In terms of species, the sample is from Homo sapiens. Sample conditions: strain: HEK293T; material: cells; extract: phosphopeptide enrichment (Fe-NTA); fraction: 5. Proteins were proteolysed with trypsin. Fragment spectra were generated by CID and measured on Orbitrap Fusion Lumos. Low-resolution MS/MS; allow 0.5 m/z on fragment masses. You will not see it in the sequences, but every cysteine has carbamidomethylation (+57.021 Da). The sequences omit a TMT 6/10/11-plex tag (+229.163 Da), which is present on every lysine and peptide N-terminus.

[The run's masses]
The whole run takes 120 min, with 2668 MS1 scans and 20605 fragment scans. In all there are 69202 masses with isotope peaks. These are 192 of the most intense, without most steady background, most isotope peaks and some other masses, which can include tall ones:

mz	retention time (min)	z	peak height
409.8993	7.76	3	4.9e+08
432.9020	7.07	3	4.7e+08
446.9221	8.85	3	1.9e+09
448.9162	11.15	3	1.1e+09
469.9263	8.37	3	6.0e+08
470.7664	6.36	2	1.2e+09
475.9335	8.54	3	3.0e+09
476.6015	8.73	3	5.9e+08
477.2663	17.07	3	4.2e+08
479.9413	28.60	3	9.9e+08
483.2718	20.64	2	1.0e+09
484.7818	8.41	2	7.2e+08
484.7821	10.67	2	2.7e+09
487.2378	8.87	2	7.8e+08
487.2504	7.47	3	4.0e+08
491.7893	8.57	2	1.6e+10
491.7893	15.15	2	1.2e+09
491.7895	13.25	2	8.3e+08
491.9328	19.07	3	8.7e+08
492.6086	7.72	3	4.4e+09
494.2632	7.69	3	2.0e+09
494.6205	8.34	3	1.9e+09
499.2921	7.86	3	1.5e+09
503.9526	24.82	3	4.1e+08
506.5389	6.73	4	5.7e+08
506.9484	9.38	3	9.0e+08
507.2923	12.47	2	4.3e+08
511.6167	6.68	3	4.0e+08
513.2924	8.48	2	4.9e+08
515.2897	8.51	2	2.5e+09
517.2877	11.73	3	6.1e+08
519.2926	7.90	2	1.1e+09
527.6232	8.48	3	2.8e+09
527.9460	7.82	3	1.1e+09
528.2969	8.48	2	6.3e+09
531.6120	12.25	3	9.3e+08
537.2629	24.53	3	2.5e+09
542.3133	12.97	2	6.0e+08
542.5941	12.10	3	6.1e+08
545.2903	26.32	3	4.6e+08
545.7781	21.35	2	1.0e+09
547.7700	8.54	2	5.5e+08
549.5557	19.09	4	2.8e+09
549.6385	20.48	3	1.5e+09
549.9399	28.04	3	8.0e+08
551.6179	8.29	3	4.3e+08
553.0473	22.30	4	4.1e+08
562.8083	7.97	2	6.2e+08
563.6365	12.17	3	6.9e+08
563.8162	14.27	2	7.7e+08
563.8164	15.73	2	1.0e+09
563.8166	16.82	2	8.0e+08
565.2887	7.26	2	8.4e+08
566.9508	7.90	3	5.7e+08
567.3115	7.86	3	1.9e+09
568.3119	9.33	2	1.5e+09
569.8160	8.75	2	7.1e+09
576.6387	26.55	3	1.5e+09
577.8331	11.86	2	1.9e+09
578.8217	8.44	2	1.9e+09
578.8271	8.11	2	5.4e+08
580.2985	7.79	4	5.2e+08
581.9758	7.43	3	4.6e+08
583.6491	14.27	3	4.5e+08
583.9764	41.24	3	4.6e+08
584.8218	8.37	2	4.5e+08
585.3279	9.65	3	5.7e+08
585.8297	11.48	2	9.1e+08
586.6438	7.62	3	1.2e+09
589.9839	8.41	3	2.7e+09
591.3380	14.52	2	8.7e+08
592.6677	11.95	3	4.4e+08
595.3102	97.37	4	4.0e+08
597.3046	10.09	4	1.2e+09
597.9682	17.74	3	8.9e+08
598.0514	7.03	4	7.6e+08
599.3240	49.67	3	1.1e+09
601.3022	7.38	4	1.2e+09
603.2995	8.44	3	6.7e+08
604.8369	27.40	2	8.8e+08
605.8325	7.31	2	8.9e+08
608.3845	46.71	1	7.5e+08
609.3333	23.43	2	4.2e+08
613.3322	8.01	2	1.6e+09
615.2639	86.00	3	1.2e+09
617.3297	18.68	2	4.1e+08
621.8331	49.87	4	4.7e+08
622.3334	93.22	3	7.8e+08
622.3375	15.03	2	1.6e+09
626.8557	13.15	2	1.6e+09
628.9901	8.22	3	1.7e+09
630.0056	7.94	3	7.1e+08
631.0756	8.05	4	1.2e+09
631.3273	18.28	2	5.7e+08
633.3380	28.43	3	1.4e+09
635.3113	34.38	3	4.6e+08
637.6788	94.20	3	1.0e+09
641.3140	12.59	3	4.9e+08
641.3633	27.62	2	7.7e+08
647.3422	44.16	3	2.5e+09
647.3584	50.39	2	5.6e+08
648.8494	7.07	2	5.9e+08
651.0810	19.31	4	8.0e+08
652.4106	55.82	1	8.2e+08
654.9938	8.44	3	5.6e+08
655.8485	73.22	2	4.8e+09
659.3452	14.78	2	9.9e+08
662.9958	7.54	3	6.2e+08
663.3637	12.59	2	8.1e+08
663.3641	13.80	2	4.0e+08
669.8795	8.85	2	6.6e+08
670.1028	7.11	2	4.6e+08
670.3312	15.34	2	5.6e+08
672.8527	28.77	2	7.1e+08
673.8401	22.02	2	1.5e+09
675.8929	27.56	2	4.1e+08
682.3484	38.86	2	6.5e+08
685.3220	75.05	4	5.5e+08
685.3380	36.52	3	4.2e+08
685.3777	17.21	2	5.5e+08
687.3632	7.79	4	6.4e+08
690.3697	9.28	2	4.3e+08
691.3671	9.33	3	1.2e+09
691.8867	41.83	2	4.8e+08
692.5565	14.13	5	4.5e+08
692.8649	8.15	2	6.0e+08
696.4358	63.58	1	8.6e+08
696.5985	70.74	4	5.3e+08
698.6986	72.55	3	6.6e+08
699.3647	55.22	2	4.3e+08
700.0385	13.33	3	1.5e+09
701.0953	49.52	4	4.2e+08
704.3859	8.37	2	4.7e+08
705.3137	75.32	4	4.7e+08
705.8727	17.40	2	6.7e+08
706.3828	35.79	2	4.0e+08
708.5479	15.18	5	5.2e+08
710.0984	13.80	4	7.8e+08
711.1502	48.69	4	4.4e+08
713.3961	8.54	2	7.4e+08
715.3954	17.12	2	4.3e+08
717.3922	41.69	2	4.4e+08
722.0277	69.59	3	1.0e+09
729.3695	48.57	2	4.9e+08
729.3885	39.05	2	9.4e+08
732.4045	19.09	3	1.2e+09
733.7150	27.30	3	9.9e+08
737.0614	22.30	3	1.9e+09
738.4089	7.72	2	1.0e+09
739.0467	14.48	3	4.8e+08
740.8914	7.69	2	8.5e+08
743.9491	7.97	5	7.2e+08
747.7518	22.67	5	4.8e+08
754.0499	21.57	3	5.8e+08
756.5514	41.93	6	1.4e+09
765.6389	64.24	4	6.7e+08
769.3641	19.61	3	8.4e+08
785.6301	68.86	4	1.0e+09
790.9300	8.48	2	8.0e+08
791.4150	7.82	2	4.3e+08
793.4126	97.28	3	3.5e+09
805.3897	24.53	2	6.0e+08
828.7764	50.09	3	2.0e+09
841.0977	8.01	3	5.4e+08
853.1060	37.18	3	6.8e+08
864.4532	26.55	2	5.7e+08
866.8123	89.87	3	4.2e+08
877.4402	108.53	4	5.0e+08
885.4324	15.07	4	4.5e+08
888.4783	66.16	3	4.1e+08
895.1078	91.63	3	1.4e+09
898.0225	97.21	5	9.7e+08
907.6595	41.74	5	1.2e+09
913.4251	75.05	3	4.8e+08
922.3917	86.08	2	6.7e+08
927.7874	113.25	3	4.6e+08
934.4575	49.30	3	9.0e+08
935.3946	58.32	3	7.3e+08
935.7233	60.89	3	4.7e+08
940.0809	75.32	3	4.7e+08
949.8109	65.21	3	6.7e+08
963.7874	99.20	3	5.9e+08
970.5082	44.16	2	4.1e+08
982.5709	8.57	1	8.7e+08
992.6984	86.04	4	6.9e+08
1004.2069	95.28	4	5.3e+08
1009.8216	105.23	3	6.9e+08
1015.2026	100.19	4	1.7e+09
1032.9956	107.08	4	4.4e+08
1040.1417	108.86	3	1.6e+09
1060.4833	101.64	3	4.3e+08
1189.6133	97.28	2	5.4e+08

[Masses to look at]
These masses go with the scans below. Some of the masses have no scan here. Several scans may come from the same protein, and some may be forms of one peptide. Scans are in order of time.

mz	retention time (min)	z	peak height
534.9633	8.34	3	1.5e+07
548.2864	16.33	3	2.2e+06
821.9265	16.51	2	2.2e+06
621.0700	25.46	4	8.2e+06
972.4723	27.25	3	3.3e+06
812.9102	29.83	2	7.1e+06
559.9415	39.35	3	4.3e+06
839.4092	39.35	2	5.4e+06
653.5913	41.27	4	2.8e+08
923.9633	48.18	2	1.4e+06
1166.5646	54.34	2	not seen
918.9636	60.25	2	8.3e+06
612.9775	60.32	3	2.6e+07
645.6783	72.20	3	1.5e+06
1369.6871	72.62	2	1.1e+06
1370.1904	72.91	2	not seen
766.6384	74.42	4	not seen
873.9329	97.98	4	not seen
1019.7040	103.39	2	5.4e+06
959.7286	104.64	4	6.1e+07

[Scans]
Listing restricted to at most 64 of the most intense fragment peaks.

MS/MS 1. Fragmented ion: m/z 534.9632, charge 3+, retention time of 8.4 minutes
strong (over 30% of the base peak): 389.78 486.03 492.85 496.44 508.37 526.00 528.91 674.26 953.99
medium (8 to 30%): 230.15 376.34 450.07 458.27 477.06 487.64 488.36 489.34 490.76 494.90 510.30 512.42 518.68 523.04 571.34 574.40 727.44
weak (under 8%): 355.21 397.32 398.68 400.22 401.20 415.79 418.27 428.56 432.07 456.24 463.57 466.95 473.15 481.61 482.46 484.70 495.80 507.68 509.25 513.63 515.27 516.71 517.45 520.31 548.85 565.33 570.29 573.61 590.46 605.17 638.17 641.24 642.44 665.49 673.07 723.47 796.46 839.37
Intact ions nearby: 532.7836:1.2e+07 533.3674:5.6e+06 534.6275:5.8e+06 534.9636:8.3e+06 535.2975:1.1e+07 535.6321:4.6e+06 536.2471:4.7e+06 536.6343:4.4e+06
Peak labels: 376.34: y1 | 489.34: y2 | 590.46: y3 | 727.44: y4 | 496.44: y6++ | 515.27: b2 | 796.46: y5-H3PO4 | 389.78: b5-H3PO4++ | 458.27: b6-H3PO4++ | 565.33: b8-H3PO4++ | 528.91: precursor-H2O+++
ID: ERPPS[+79.9663]HTLK (almost certain, 99%)
Protein: Autism susceptibility gene 2 protein (AUTS2, Q8WXX7)

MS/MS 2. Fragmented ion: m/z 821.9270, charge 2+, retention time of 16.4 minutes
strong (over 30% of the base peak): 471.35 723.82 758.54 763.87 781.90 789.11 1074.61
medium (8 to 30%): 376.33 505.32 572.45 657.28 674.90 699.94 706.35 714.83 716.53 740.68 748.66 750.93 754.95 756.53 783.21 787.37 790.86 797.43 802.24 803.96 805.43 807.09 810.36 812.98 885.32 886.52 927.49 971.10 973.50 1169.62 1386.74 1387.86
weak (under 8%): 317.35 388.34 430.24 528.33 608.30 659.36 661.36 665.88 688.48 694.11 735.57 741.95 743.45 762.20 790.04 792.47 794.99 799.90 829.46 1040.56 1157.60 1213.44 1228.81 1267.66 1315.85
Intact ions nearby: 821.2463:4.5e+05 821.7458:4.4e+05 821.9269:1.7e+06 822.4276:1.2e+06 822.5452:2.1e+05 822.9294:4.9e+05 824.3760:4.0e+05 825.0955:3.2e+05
Peak labels: 376.33: y1 | 505.32: y2 | 661.36: y4 | 758.54: y5 | 829.46: y6 | 973.50: y8 | 1074.61: y9 | 317.35: b1 | 388.34: b2 | 885.32: b7 | 1267.66: b11 | 1157.60: y10-H3PO4 | 1228.81: y11-H3PO4 | 471.35: b3-H3PO4 | 572.45: b4-H3PO4 | 659.36: b5-H3PO4 | 716.53: b6-H3PO4 | 787.37: b7-H3PO4 | 1040.56: b10-H3PO4 | 1169.62: b11-H3PO4 | 812.98: precursor-H2O++
ID: SAT[+79.9663]TSGAPGVEK (more likely than not, 75%); alternatively SATT[+79.9663]SGAPGVEK (less likely, 15%); alternatively S[+79.9663]ATTSGAPGVEK (less likely, 5%)
The doubt is over which residue is modified.
Protein: Ral GTPase-activating protein subunit alpha-2 (RALGAPA2, Q2PPJ7)

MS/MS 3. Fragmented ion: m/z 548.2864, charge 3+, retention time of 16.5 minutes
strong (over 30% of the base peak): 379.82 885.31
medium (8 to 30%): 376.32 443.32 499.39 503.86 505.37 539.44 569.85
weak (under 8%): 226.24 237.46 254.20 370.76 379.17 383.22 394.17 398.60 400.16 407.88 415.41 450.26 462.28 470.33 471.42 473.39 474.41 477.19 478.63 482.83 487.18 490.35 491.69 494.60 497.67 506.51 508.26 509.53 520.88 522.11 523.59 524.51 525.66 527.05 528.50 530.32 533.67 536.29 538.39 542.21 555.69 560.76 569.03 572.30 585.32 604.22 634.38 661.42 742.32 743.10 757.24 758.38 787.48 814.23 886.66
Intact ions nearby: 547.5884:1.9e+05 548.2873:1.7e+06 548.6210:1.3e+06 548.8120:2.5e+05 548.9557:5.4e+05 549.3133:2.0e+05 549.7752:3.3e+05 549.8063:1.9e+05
Peak labels: 376.32: y1 | 505.37: y2 | 661.42: y4 | 758.38: y5 | 379.82: y5++ | 415.41: y6++ | 886.66: y7 | 407.88: b6++ | 885.31: b7 | 569.85: b10++ | 634.38: b11++ | 572.30: b4-H3PO4 | 787.48: b7-H3PO4 | 585.32: b11-H3PO4++ | 506.51: y2 isotope
ID: S[+79.9663]ATTSGAPGVEK (about even, 45%); alternatively SATTS[+79.9663]GAPGVEK (less likely, 30%); alternatively SAT[+79.9663]TSGAPGVEK (less likely, 15%); alternatively SATT[+79.9663]SGAPGVEK (less likely, 5%)
The doubt is over which residue is modified.
Protein: Ral GTPase-activating protein subunit alpha-2 (RALGAPA2, Q2PPJ7)

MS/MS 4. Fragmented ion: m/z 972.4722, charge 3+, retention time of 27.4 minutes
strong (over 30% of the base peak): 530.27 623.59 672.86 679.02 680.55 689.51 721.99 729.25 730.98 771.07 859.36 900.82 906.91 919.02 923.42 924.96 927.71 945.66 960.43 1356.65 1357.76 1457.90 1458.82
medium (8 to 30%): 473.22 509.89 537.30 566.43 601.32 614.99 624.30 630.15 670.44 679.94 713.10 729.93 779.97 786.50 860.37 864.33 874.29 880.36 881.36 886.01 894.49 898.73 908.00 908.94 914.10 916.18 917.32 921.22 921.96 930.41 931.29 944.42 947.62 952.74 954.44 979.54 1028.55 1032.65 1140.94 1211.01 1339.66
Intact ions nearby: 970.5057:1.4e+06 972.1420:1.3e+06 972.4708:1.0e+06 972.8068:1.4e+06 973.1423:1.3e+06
Peak labels: 473.22: y2 | 530.27: y3 | 601.32: y4 | 859.36: y7 | 930.41: y8 | 630.15: y12++ | 1356.65: y13 | 679.02: y13++ | 1032.65: y20++ | 1140.94: y22++ | 672.86: b10++ | 779.97: b12++ | 1028.55: b18++ | 537.30: b3-H3PO4 | 624.30: b4-H3PO4 | 881.36: b7-H3PO4 | 509.89: b8-H3PO4++ | 566.43: b9-H3PO4++ | 680.55: b11-H3PO4++ | 730.98: b12-H3PO4++ | 729.25: y14++ or b11++ | 880.36: a6 or b15-H3PO4++ | 979.54: b18-H3PO4++ or b7 | 1457.90: y14 or b11 | 860.37: y7 isotope | 931.29: y8 isotope | 1357.76: y13 isotope
ID: S[+79.9663]HTSEGAHLDITPNSGAAGNSAGPK selected as M+1 (about even, 50%); alternatively SHT[+79.9663]SEGAHLDITPN[+0.9840]SGAAGNSAGPK (less likely, 25%); alternatively SHTS[+79.9663]EGAHLDITPNSGAAGNSAGPK selected as M+1 (less likely, 15%); alternatively SHT[+79.9663]SEGAHLDITPNSGAAGNSAGPK selected as M+1 (less likely, 10%)
Protein: Protein NDRG1 (NDRG1, Q92597)

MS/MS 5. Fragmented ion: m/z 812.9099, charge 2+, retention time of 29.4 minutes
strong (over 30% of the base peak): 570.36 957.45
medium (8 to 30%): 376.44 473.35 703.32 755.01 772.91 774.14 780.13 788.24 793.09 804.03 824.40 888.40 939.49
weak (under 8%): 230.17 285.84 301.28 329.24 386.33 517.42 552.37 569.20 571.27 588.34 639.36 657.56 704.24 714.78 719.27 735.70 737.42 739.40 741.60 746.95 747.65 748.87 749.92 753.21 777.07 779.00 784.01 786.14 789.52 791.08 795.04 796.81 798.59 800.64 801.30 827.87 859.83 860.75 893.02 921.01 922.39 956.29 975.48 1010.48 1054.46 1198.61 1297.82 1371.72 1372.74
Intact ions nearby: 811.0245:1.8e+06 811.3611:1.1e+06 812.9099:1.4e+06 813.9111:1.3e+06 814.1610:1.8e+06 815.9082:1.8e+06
Peak labels: 376.44: y1 | 473.35: y2 | 570.36: y3 | 737.42: y4 | 922.39: y6 | 329.24: b1 | 386.33: b2 | 517.42: b3 | 588.34: b4 | 703.32: b5 | 888.40: b7 | 552.37: y3-H2O | 639.36: y4-H3PO4 | 719.27: y4-H2O | 824.40: y6-H3PO4 | 939.49: y7-H3PO4 | 1010.48: y8-H3PO4 | 1198.61: y10-H3PO4 | 957.45: b8-H3PO4 | 1054.46: b9-H3PO4 | 301.28: a1 | 804.03: precursor-H2O++ | 704.24: b5 isotope
ID: VGMADANS[+79.9663]PPK (almost certain, 99%)
Protein: DNA (cytosine-5)-methyltransferase 1 (DNMT1, P26358)

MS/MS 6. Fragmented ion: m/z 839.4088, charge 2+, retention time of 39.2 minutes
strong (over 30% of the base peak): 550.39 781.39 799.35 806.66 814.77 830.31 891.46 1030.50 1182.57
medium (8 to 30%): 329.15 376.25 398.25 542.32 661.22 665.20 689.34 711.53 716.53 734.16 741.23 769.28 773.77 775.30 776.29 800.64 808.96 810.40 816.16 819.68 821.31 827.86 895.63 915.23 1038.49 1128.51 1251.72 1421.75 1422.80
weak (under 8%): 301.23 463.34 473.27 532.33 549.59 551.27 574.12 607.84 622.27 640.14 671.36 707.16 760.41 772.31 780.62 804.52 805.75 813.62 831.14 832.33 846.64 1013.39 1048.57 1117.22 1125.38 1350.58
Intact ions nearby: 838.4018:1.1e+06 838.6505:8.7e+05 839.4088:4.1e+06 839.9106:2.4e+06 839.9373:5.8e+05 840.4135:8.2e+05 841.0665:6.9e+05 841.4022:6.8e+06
Peak labels: 376.25: y1 | 463.34: y2 | 550.39: y3 | 891.46: y6 | 1038.49: y7 | 1182.57: y9 | 329.15: b1 | 640.14: b4 | 1013.39: b7 | 1128.51: b8 | 532.33: y3-H2O | 1251.72: y10-H3PO4 | 398.25: b2-H3PO4 | 542.32: b4-H3PO4 | 622.27: b4-H2O | 689.34: b5-H3PO4 | 769.28: b5-H2O | 1030.50: b8-H3PO4 | 301.23: a1 | 830.31: precursor-H2O++ | 551.27: y3 isotope
ID: VS[+79.9663]GSFPEDSSK (almost certain, 98%)
Protein: Syntaxin-7 (STX7, O15400)

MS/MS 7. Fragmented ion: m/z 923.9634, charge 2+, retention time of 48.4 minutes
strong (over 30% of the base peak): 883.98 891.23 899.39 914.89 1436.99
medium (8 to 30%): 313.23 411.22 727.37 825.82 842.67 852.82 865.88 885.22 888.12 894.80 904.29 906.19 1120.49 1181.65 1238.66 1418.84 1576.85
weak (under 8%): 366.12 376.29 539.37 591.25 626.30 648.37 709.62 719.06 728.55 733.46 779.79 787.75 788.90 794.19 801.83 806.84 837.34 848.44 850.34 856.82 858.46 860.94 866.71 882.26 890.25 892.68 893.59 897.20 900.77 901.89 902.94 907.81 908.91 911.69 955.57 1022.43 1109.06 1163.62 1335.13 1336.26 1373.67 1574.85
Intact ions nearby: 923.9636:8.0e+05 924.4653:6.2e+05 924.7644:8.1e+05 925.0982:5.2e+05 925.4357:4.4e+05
Peak labels: 376.29: y1 | 539.37: y2 | 626.30: y3 | 727.37: y4 | 955.57: y6 | 1181.65: y8 | 1238.66: y9 | 1436.99: y11 | 719.06: y11++ | 411.22: b1 | 1120.49: b8 | 1163.62: y8-H2O | 1418.84: y11-H2O | 591.25: b3-H2O | 648.37: b4-H2O | 1022.43: b8-H3PO4 | 1373.67: b11-H3PO4 | 914.89: precursor-H2O++ | 728.55: y4 isotope
ID: T[+79.9663]PTGPELDTSYK (almost certain, 99%)
Protein: Nesprin-1 (SYNE1, Q8NF91)

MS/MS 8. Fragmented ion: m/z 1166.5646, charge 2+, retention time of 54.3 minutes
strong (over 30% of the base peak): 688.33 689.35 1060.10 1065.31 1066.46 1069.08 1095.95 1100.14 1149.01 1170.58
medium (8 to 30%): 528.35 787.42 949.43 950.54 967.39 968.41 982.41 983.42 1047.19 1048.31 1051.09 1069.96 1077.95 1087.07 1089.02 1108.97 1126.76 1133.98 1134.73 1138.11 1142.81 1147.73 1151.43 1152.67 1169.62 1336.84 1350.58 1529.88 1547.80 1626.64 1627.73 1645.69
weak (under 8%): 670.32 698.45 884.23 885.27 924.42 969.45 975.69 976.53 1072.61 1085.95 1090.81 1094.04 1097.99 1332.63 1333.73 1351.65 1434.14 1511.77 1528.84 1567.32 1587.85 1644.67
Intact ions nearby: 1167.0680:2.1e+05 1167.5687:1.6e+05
Peak labels: 688.33: y5 | 787.42: y6 | 975.69: y8 | 1072.61: y9 | 1169.62: y10 | 1350.58: y11 | 528.35: b3 | 982.41: b7 | 1644.67: b13 | 670.32: y5-H2O | 1152.67: y10-NH3 | 1332.63: y11-H2O | 1333.73: y11-NH3 | 698.45: b5-H3PO4 | 884.23: b7-H3PO4 | 1065.31: b8-H3PO4 | 1626.64: b13-H2O | 1627.73: b13-NH3 | 689.35: y5 isotope | 1351.65: y11 isotope
ID: NLATS[+79.9663]ADT[+79.9663]PPSTVPGTGK (about even, 55%); alternatively NLAT[+79.9663]SADT[+79.9663]PPSTVPGTGK (less likely, 30%); alternatively another sequence or form (less likely, 15%)
The doubt is over which residue is modified.
Protein: Serine/threonine-protein kinase SMG1 (SMG1, Q96Q15)

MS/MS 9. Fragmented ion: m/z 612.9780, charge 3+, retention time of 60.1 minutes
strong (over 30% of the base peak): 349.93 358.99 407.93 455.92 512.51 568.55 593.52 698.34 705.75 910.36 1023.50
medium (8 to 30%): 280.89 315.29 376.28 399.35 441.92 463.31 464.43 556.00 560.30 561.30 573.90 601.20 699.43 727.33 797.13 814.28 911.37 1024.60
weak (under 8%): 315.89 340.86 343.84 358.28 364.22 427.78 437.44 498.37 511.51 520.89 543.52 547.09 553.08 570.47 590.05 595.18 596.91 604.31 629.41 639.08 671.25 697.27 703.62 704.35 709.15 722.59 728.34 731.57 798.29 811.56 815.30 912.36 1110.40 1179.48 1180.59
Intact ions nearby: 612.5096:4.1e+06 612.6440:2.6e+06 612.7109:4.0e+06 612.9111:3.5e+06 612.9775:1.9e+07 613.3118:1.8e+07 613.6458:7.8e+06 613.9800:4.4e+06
Peak labels: 376.28: y1 | 463.31: y2 | 560.30: y3 | 280.89: y3++ | 727.33: y4 | 364.22: y4++ | 814.28: y5 | 407.93: y5++ | 464.43: y6++ | 520.89: y7++ | 399.35: b5++ | 910.36: b6 | 455.92: b6++ | 1023.50: b7 | 512.51: b7++ | 1110.40: b8 | 556.00: b8++ | 358.28: y1-H2O | 629.41: y4-H3PO4 | 315.29: y4-H3PO4++ | 1179.48: b9-H3PO4 | 561.30: y3 isotope | 728.34: y4 isotope | 815.30: y5 isotope | 911.37: b6 isotope
ID: AAM[+15.9949]YDIISS[+79.9663]PSK (almost certain, 99%)
Protein: Nipped-B-like protein (NIPBL, Q6KC79)

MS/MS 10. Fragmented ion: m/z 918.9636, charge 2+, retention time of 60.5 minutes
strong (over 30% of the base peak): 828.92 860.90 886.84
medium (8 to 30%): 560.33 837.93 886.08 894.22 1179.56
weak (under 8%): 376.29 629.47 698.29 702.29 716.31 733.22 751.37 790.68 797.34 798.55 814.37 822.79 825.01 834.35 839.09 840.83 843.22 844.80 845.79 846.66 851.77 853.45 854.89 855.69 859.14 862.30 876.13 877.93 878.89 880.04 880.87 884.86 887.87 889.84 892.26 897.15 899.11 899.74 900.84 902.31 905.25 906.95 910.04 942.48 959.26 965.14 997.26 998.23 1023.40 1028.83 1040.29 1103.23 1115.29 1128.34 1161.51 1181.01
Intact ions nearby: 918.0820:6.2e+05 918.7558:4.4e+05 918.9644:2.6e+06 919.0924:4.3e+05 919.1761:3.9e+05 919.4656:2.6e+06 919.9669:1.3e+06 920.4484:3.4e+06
Peak labels: 376.29: y1 | 560.33: y3 | 716.31: y5-H3PO4 | 942.48: y7-H3PO4 | 892.26: b6-H2O | 1179.56: b9-H3PO4
ID: AAM[+15.9949]YDIISS[+79.9663]PSK (more likely than not, 75%); alternatively AAM[+15.9949]YDIIS[+79.9663]SPSK (less likely, 15%)
The doubt is over which residue is modified.
Protein: Nipped-B-like protein (NIPBL, Q6KC79)

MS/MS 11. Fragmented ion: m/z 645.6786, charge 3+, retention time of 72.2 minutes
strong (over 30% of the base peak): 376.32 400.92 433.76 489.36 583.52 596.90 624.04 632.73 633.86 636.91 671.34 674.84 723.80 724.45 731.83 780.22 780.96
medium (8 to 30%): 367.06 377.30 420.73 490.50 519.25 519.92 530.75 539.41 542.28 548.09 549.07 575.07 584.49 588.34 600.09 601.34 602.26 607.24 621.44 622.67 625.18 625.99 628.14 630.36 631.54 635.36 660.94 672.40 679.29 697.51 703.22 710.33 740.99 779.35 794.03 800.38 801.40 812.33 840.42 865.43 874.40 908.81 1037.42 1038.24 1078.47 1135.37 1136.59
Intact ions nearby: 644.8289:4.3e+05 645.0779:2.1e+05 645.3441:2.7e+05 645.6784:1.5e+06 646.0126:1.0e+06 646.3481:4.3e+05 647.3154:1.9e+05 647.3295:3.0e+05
Peak labels: 376.32: y1 | 489.36: y2 | 588.34: y3 | 800.38: y5 | 400.92: y5++ | 632.73: y9++ | 697.51: y10++ | 542.28: b3 | 671.34: b4 | 1135.37: b8 | 723.80: b11++ | 780.22: b12++ | 519.25: b8-H3PO4++ | 377.30: y1 isotope | 490.50: y2 isotope | 672.40: b4 isotope
ID: QLAEPAS[+79.9663]EPDVLK (almost certain, 99%)
Protein: MAX gene-associated protein (MGA, Q8IWI9)

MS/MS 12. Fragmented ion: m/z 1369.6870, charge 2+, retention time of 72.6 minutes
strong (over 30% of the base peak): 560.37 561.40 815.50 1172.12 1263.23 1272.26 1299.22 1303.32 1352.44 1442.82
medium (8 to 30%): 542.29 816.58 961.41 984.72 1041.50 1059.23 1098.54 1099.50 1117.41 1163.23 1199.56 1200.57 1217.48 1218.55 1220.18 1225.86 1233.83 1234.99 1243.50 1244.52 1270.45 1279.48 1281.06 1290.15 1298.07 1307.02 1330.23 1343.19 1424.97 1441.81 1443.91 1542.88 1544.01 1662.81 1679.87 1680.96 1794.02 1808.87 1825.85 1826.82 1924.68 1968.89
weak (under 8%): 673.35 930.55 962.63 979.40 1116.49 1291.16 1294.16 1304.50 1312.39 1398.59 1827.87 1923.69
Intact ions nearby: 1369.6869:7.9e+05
Peak labels: 560.37: y3 | 673.35: y4 | 815.50: y6 | 930.55: y7 | 1243.50: y10 | 1441.81: y12 | 1542.88: y13 | 1808.87: b14 | 1923.69: b15 | 542.29: y3-H2O | 961.41: b7-H3PO4 | 1098.54: b8-H3PO4 | 1199.56: b9-H3PO4 | 1279.48: b9-H2O | 1825.85: b15-H3PO4 | 984.72: b17-H3PO4++ | 1041.50: b7-H2O or y8-H2O | 1662.81: y14-NH3 or b13-NH3 | 1679.87: y14 or b13 | 561.40: y3 isotope | 816.58: y6 isotope | 1099.50: b8-H3PO4 isotope | 1200.57: b9-H3PO4 isotope
ID: S[+79.9663]PSTTYLHTPTPSEDAAIPSK (about even, 50%); alternatively SPS[+79.9663]TTYLHTPTPSEDAAIPSK (less likely, 15%); alternatively SPST[+79.9663]TYLHTPTPSEDAAIPSK (less likely, 10%); alternatively SPSTT[+79.9663]YLHTPTPSEDAAIPSK (less likely, 10%); alternatively another sequence or form (less likely, 15%)
The doubt is over which residue is modified.
Protein: Chromatin assembly factor 1 subunit A (CHAF1A, Q13111)

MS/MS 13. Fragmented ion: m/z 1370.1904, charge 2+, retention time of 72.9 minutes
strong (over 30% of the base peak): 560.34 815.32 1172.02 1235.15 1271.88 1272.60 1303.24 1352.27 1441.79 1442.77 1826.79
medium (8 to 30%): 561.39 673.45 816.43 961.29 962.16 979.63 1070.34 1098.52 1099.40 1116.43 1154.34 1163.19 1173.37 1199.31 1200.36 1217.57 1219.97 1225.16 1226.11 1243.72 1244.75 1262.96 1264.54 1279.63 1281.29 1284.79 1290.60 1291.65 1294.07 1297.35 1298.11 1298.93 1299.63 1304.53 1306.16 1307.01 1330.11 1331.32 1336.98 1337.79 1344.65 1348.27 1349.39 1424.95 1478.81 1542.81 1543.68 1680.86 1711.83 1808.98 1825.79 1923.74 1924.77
Peak labels: 560.34: y3 | 673.45: y4 | 815.32: y6 | 1243.72: y10 | 1344.65: y11 | 1441.79: y12 | 1542.81: y13 | 1172.02: y20++ | 1297.35: b9 | 1808.98: b14 | 1923.74: b15 | 1098.52: b8-H3PO4 | 1279.63: b9-H2O | 1825.79: b15-H3PO4 | 561.39: y3 isotope | 816.43: y6 isotope | 1099.40: b8-H3PO4 isotope | 1244.75: y10 isotope
ID: S[+79.9663]PSTTYLHTPTPSEDAAIPSK selected as M+1 (about even, 45%); alternatively SPSTTYLHT[+79.9663]PTPSEDAAIPSK selected as M+1 (less likely, 25%); alternatively SPS[+79.9663]TTYLHTPTPSEDAAIPSK selected as M+1 (less likely, 10%); alternatively SPST[+79.9663]TYLHTPTPSEDAAIPSK selected as M+1 (less likely, 10%)
The doubt is over which residue is modified.
Protein: Chromatin assembly factor 1 subunit A (CHAF1A, Q13111)

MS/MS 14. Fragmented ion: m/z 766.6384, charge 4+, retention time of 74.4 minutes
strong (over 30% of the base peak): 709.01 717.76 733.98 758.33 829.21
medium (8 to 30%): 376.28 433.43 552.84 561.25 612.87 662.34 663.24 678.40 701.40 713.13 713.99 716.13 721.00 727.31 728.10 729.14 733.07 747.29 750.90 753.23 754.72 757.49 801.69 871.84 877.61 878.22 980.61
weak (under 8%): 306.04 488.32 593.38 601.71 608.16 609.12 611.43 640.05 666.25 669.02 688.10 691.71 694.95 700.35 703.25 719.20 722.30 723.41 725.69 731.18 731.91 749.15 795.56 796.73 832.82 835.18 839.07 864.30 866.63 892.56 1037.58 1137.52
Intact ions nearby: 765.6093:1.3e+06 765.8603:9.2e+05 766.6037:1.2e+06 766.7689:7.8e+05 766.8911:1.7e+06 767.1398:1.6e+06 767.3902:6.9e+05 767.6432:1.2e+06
Peak labels: 376.28: y1 | 433.43: y2 | 561.25: y3 | 662.34: y4 | 866.63: y11++ | 980.61: y13++ | 721.00: y15+++ | 488.32: b6++ | 552.84: b7++ | 678.40: b13+++ | 716.13: b14+++ | 1137.52: b15++ | 801.69: b16+++ or y10-NH3++
ID: RSS[+79.9663]S[+79.9663]PAELDLKDDLQQTQGK (more likely than not, 70%); alternatively RS[+79.9663]SS[+79.9663]PAELDLKDDLQQTQGK (less likely, 20%); alternatively RS[+79.9663]S[+79.9663]SPAELDLKDDLQQTQGK (less likely, 5%)
The doubt is over which residue is modified.
Protein: Ral GTPase-activating protein subunit alpha-2 (RALGAPA2, Q2PPJ7)

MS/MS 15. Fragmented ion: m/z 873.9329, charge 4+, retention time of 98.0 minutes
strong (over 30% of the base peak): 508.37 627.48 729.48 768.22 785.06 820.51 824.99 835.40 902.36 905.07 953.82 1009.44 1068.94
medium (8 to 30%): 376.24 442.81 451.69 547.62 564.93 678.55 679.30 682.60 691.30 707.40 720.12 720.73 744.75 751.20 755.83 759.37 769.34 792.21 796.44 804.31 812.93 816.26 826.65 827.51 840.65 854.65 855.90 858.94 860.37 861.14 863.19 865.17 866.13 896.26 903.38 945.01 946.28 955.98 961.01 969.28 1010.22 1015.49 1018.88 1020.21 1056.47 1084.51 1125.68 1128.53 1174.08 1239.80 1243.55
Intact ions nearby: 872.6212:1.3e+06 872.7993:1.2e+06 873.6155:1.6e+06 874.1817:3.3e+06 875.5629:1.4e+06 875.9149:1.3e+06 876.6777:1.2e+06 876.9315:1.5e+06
Peak labels: 376.24: y1 | 691.30: y10++ | 755.83: y11++ | 812.93: y12++ | 896.26: y13++ | 953.82: y14++ | 1068.94: y16++ | 1125.68: y17++ | 1239.80: y19++ | 902.36: b7 | 1015.49: b8 | 508.37: b8++ | 1128.53: b9 | 1243.55: b10 | 729.48: b12++ | 1056.47: b17++ | 905.07: y14-H3PO4++ | 785.06: b13-H2O++ | 627.48: y3 or y9++ | 903.38: b7 isotope
ID: SIGQSTVIIDLTEDS[+79.9663]NEQPDSLVDHNK (highly likely, 95%)
Protein: Chromatin assembly factor 1 subunit A (CHAF1A, Q13111)

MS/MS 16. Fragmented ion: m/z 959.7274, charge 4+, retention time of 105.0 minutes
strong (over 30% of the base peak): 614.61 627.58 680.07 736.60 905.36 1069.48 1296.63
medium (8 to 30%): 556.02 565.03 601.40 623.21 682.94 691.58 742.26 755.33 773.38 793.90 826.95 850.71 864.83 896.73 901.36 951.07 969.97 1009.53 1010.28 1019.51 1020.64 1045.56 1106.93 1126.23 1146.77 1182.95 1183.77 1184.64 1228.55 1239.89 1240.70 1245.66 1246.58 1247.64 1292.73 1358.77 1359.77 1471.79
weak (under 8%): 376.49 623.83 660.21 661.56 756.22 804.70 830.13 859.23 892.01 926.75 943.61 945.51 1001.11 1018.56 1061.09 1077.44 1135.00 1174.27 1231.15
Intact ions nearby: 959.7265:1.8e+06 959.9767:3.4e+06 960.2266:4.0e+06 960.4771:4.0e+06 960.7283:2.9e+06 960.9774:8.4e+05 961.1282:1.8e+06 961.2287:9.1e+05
Compared with scan 15, the neutral mass is about 343.18 Da heavier. The peaks in common include scan 15's y1, y10++ and y19++. Shifted by that mass, divided by the ion's charge: that scan's b7 to 1245.66 (b10 here), b8 to 1358.77 (b11 here), b9 to 1471.79 (b12 here), b12++ to 901.36 (b15++ here).
Peak labels: 376.49: y1 | 742.26: y4 | 691.58: y10++ | 1018.56: y15++ | 1182.95: y18++ | 1239.89: y19++ | 826.95: y19+++ | 660.21: b4 | 773.38: b5 | 1045.56: b8 | 1146.77: b9 | 1245.66: b10 | 1358.77: b11 | 1471.79: b12 | 736.60: b12++ | 850.71: b14++ | 901.36: b15++ | 1106.93: b18++ | 905.36: y14-H3PO4++ | 1009.53: y15-H2O++ | 755.33: b5-H2O | 627.58: y3 or y9++ | 1228.55: b10-NH3 or b20++ | 1246.58: b10 isotope | 1359.77: b11 isotope
ID: IETSIGQSTVIIDLTEDS[+79.9663]NEQPDSLVDHNK (about even, 60%); alternatively IETSIGQSTVIIDLTEDSNEQPDS[+79.9663]LVDHNK (less likely, 30%); alternatively IETSIGQSTVIIDLT[+79.9663]EDSNEQPDSLVDHNK (less likely, 10%)
The doubt is over which residue is modified.
Protein: Chromatin assembly factor 1 subunit A (CHAF1A, Q13111)

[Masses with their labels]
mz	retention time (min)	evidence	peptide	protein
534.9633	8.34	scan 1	ERPPS[+79.9663]HTLK	AUTS2
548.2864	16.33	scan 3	S[+79.9663]ATTSGAPGVEK (site uncertain)	RALGAPA2
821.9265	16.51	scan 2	SAT[+79.9663]TSGAPGVEK (site uncertain)	RALGAPA2
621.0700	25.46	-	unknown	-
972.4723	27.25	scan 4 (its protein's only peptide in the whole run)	S[+79.9663]HTSEGAHLDITPNSGAAGNSAGPK selected as M+1 (modification uncertain)	NDRG1 (rests on one peptide)
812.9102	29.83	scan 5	VGMADANS[+79.9663]PPK	DNMT1
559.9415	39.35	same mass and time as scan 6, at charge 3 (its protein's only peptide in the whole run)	VS[+79.9663]GSFPEDSSK	STX7 (rests on one peptide)
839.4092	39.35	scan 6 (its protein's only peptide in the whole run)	VS[+79.9663]GSFPEDSSK	STX7 (rests on one peptide)
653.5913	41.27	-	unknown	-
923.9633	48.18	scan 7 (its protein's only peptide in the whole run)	T[+79.9663]PTGPELDTSYK	SYNE1 (rests on one peptide)
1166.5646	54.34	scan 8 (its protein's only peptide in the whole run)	NLATS[+79.9663]ADT[+79.9663]PPSTVPGTGK (site uncertain)	SMG1 (rests on one peptide)
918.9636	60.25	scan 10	AAM[+15.9949]YDIISS[+79.9663]PSK (site uncertain)	NIPBL
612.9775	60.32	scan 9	AAM[+15.9949]YDIISS[+79.9663]PSK	NIPBL
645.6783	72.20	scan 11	QLAEPAS[+79.9663]EPDVLK	MGA
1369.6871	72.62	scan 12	S[+79.9663]PSTTYLHTPTPSEDAAIPSK (site uncertain)	CHAF1A
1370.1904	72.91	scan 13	S[+79.9663]PSTTYLHTPTPSEDAAIPSK selected as M+1 (site uncertain)	CHAF1A
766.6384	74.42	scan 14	RSS[+79.9663]S[+79.9663]PAELDLKDDLQQTQGK (site uncertain)	RALGAPA2
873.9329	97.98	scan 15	SIGQSTVIIDLTEDS[+79.9663]NEQPDSLVDHNK	CHAF1A
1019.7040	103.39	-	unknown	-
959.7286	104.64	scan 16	IETSIGQSTVIIDLTEDS[+79.9663]NEQPDSLVDHNK (site uncertain)	CHAF1A

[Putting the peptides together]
- Scans 2, 3 and 14: 2 peptides of Ral GTPase-activating protein subunit alpha-2 (RALGAPA2, Q2PPJ7). These scans cover residues 713-724 and 818-837 of its 1873 residues.
- Scans 12, 13, 15 and 16: 3 peptides of Chromatin assembly factor 1 subunit A (CHAF1A, Q13111). These scans cover residues 106-135 and 775-795 of its 956 residues.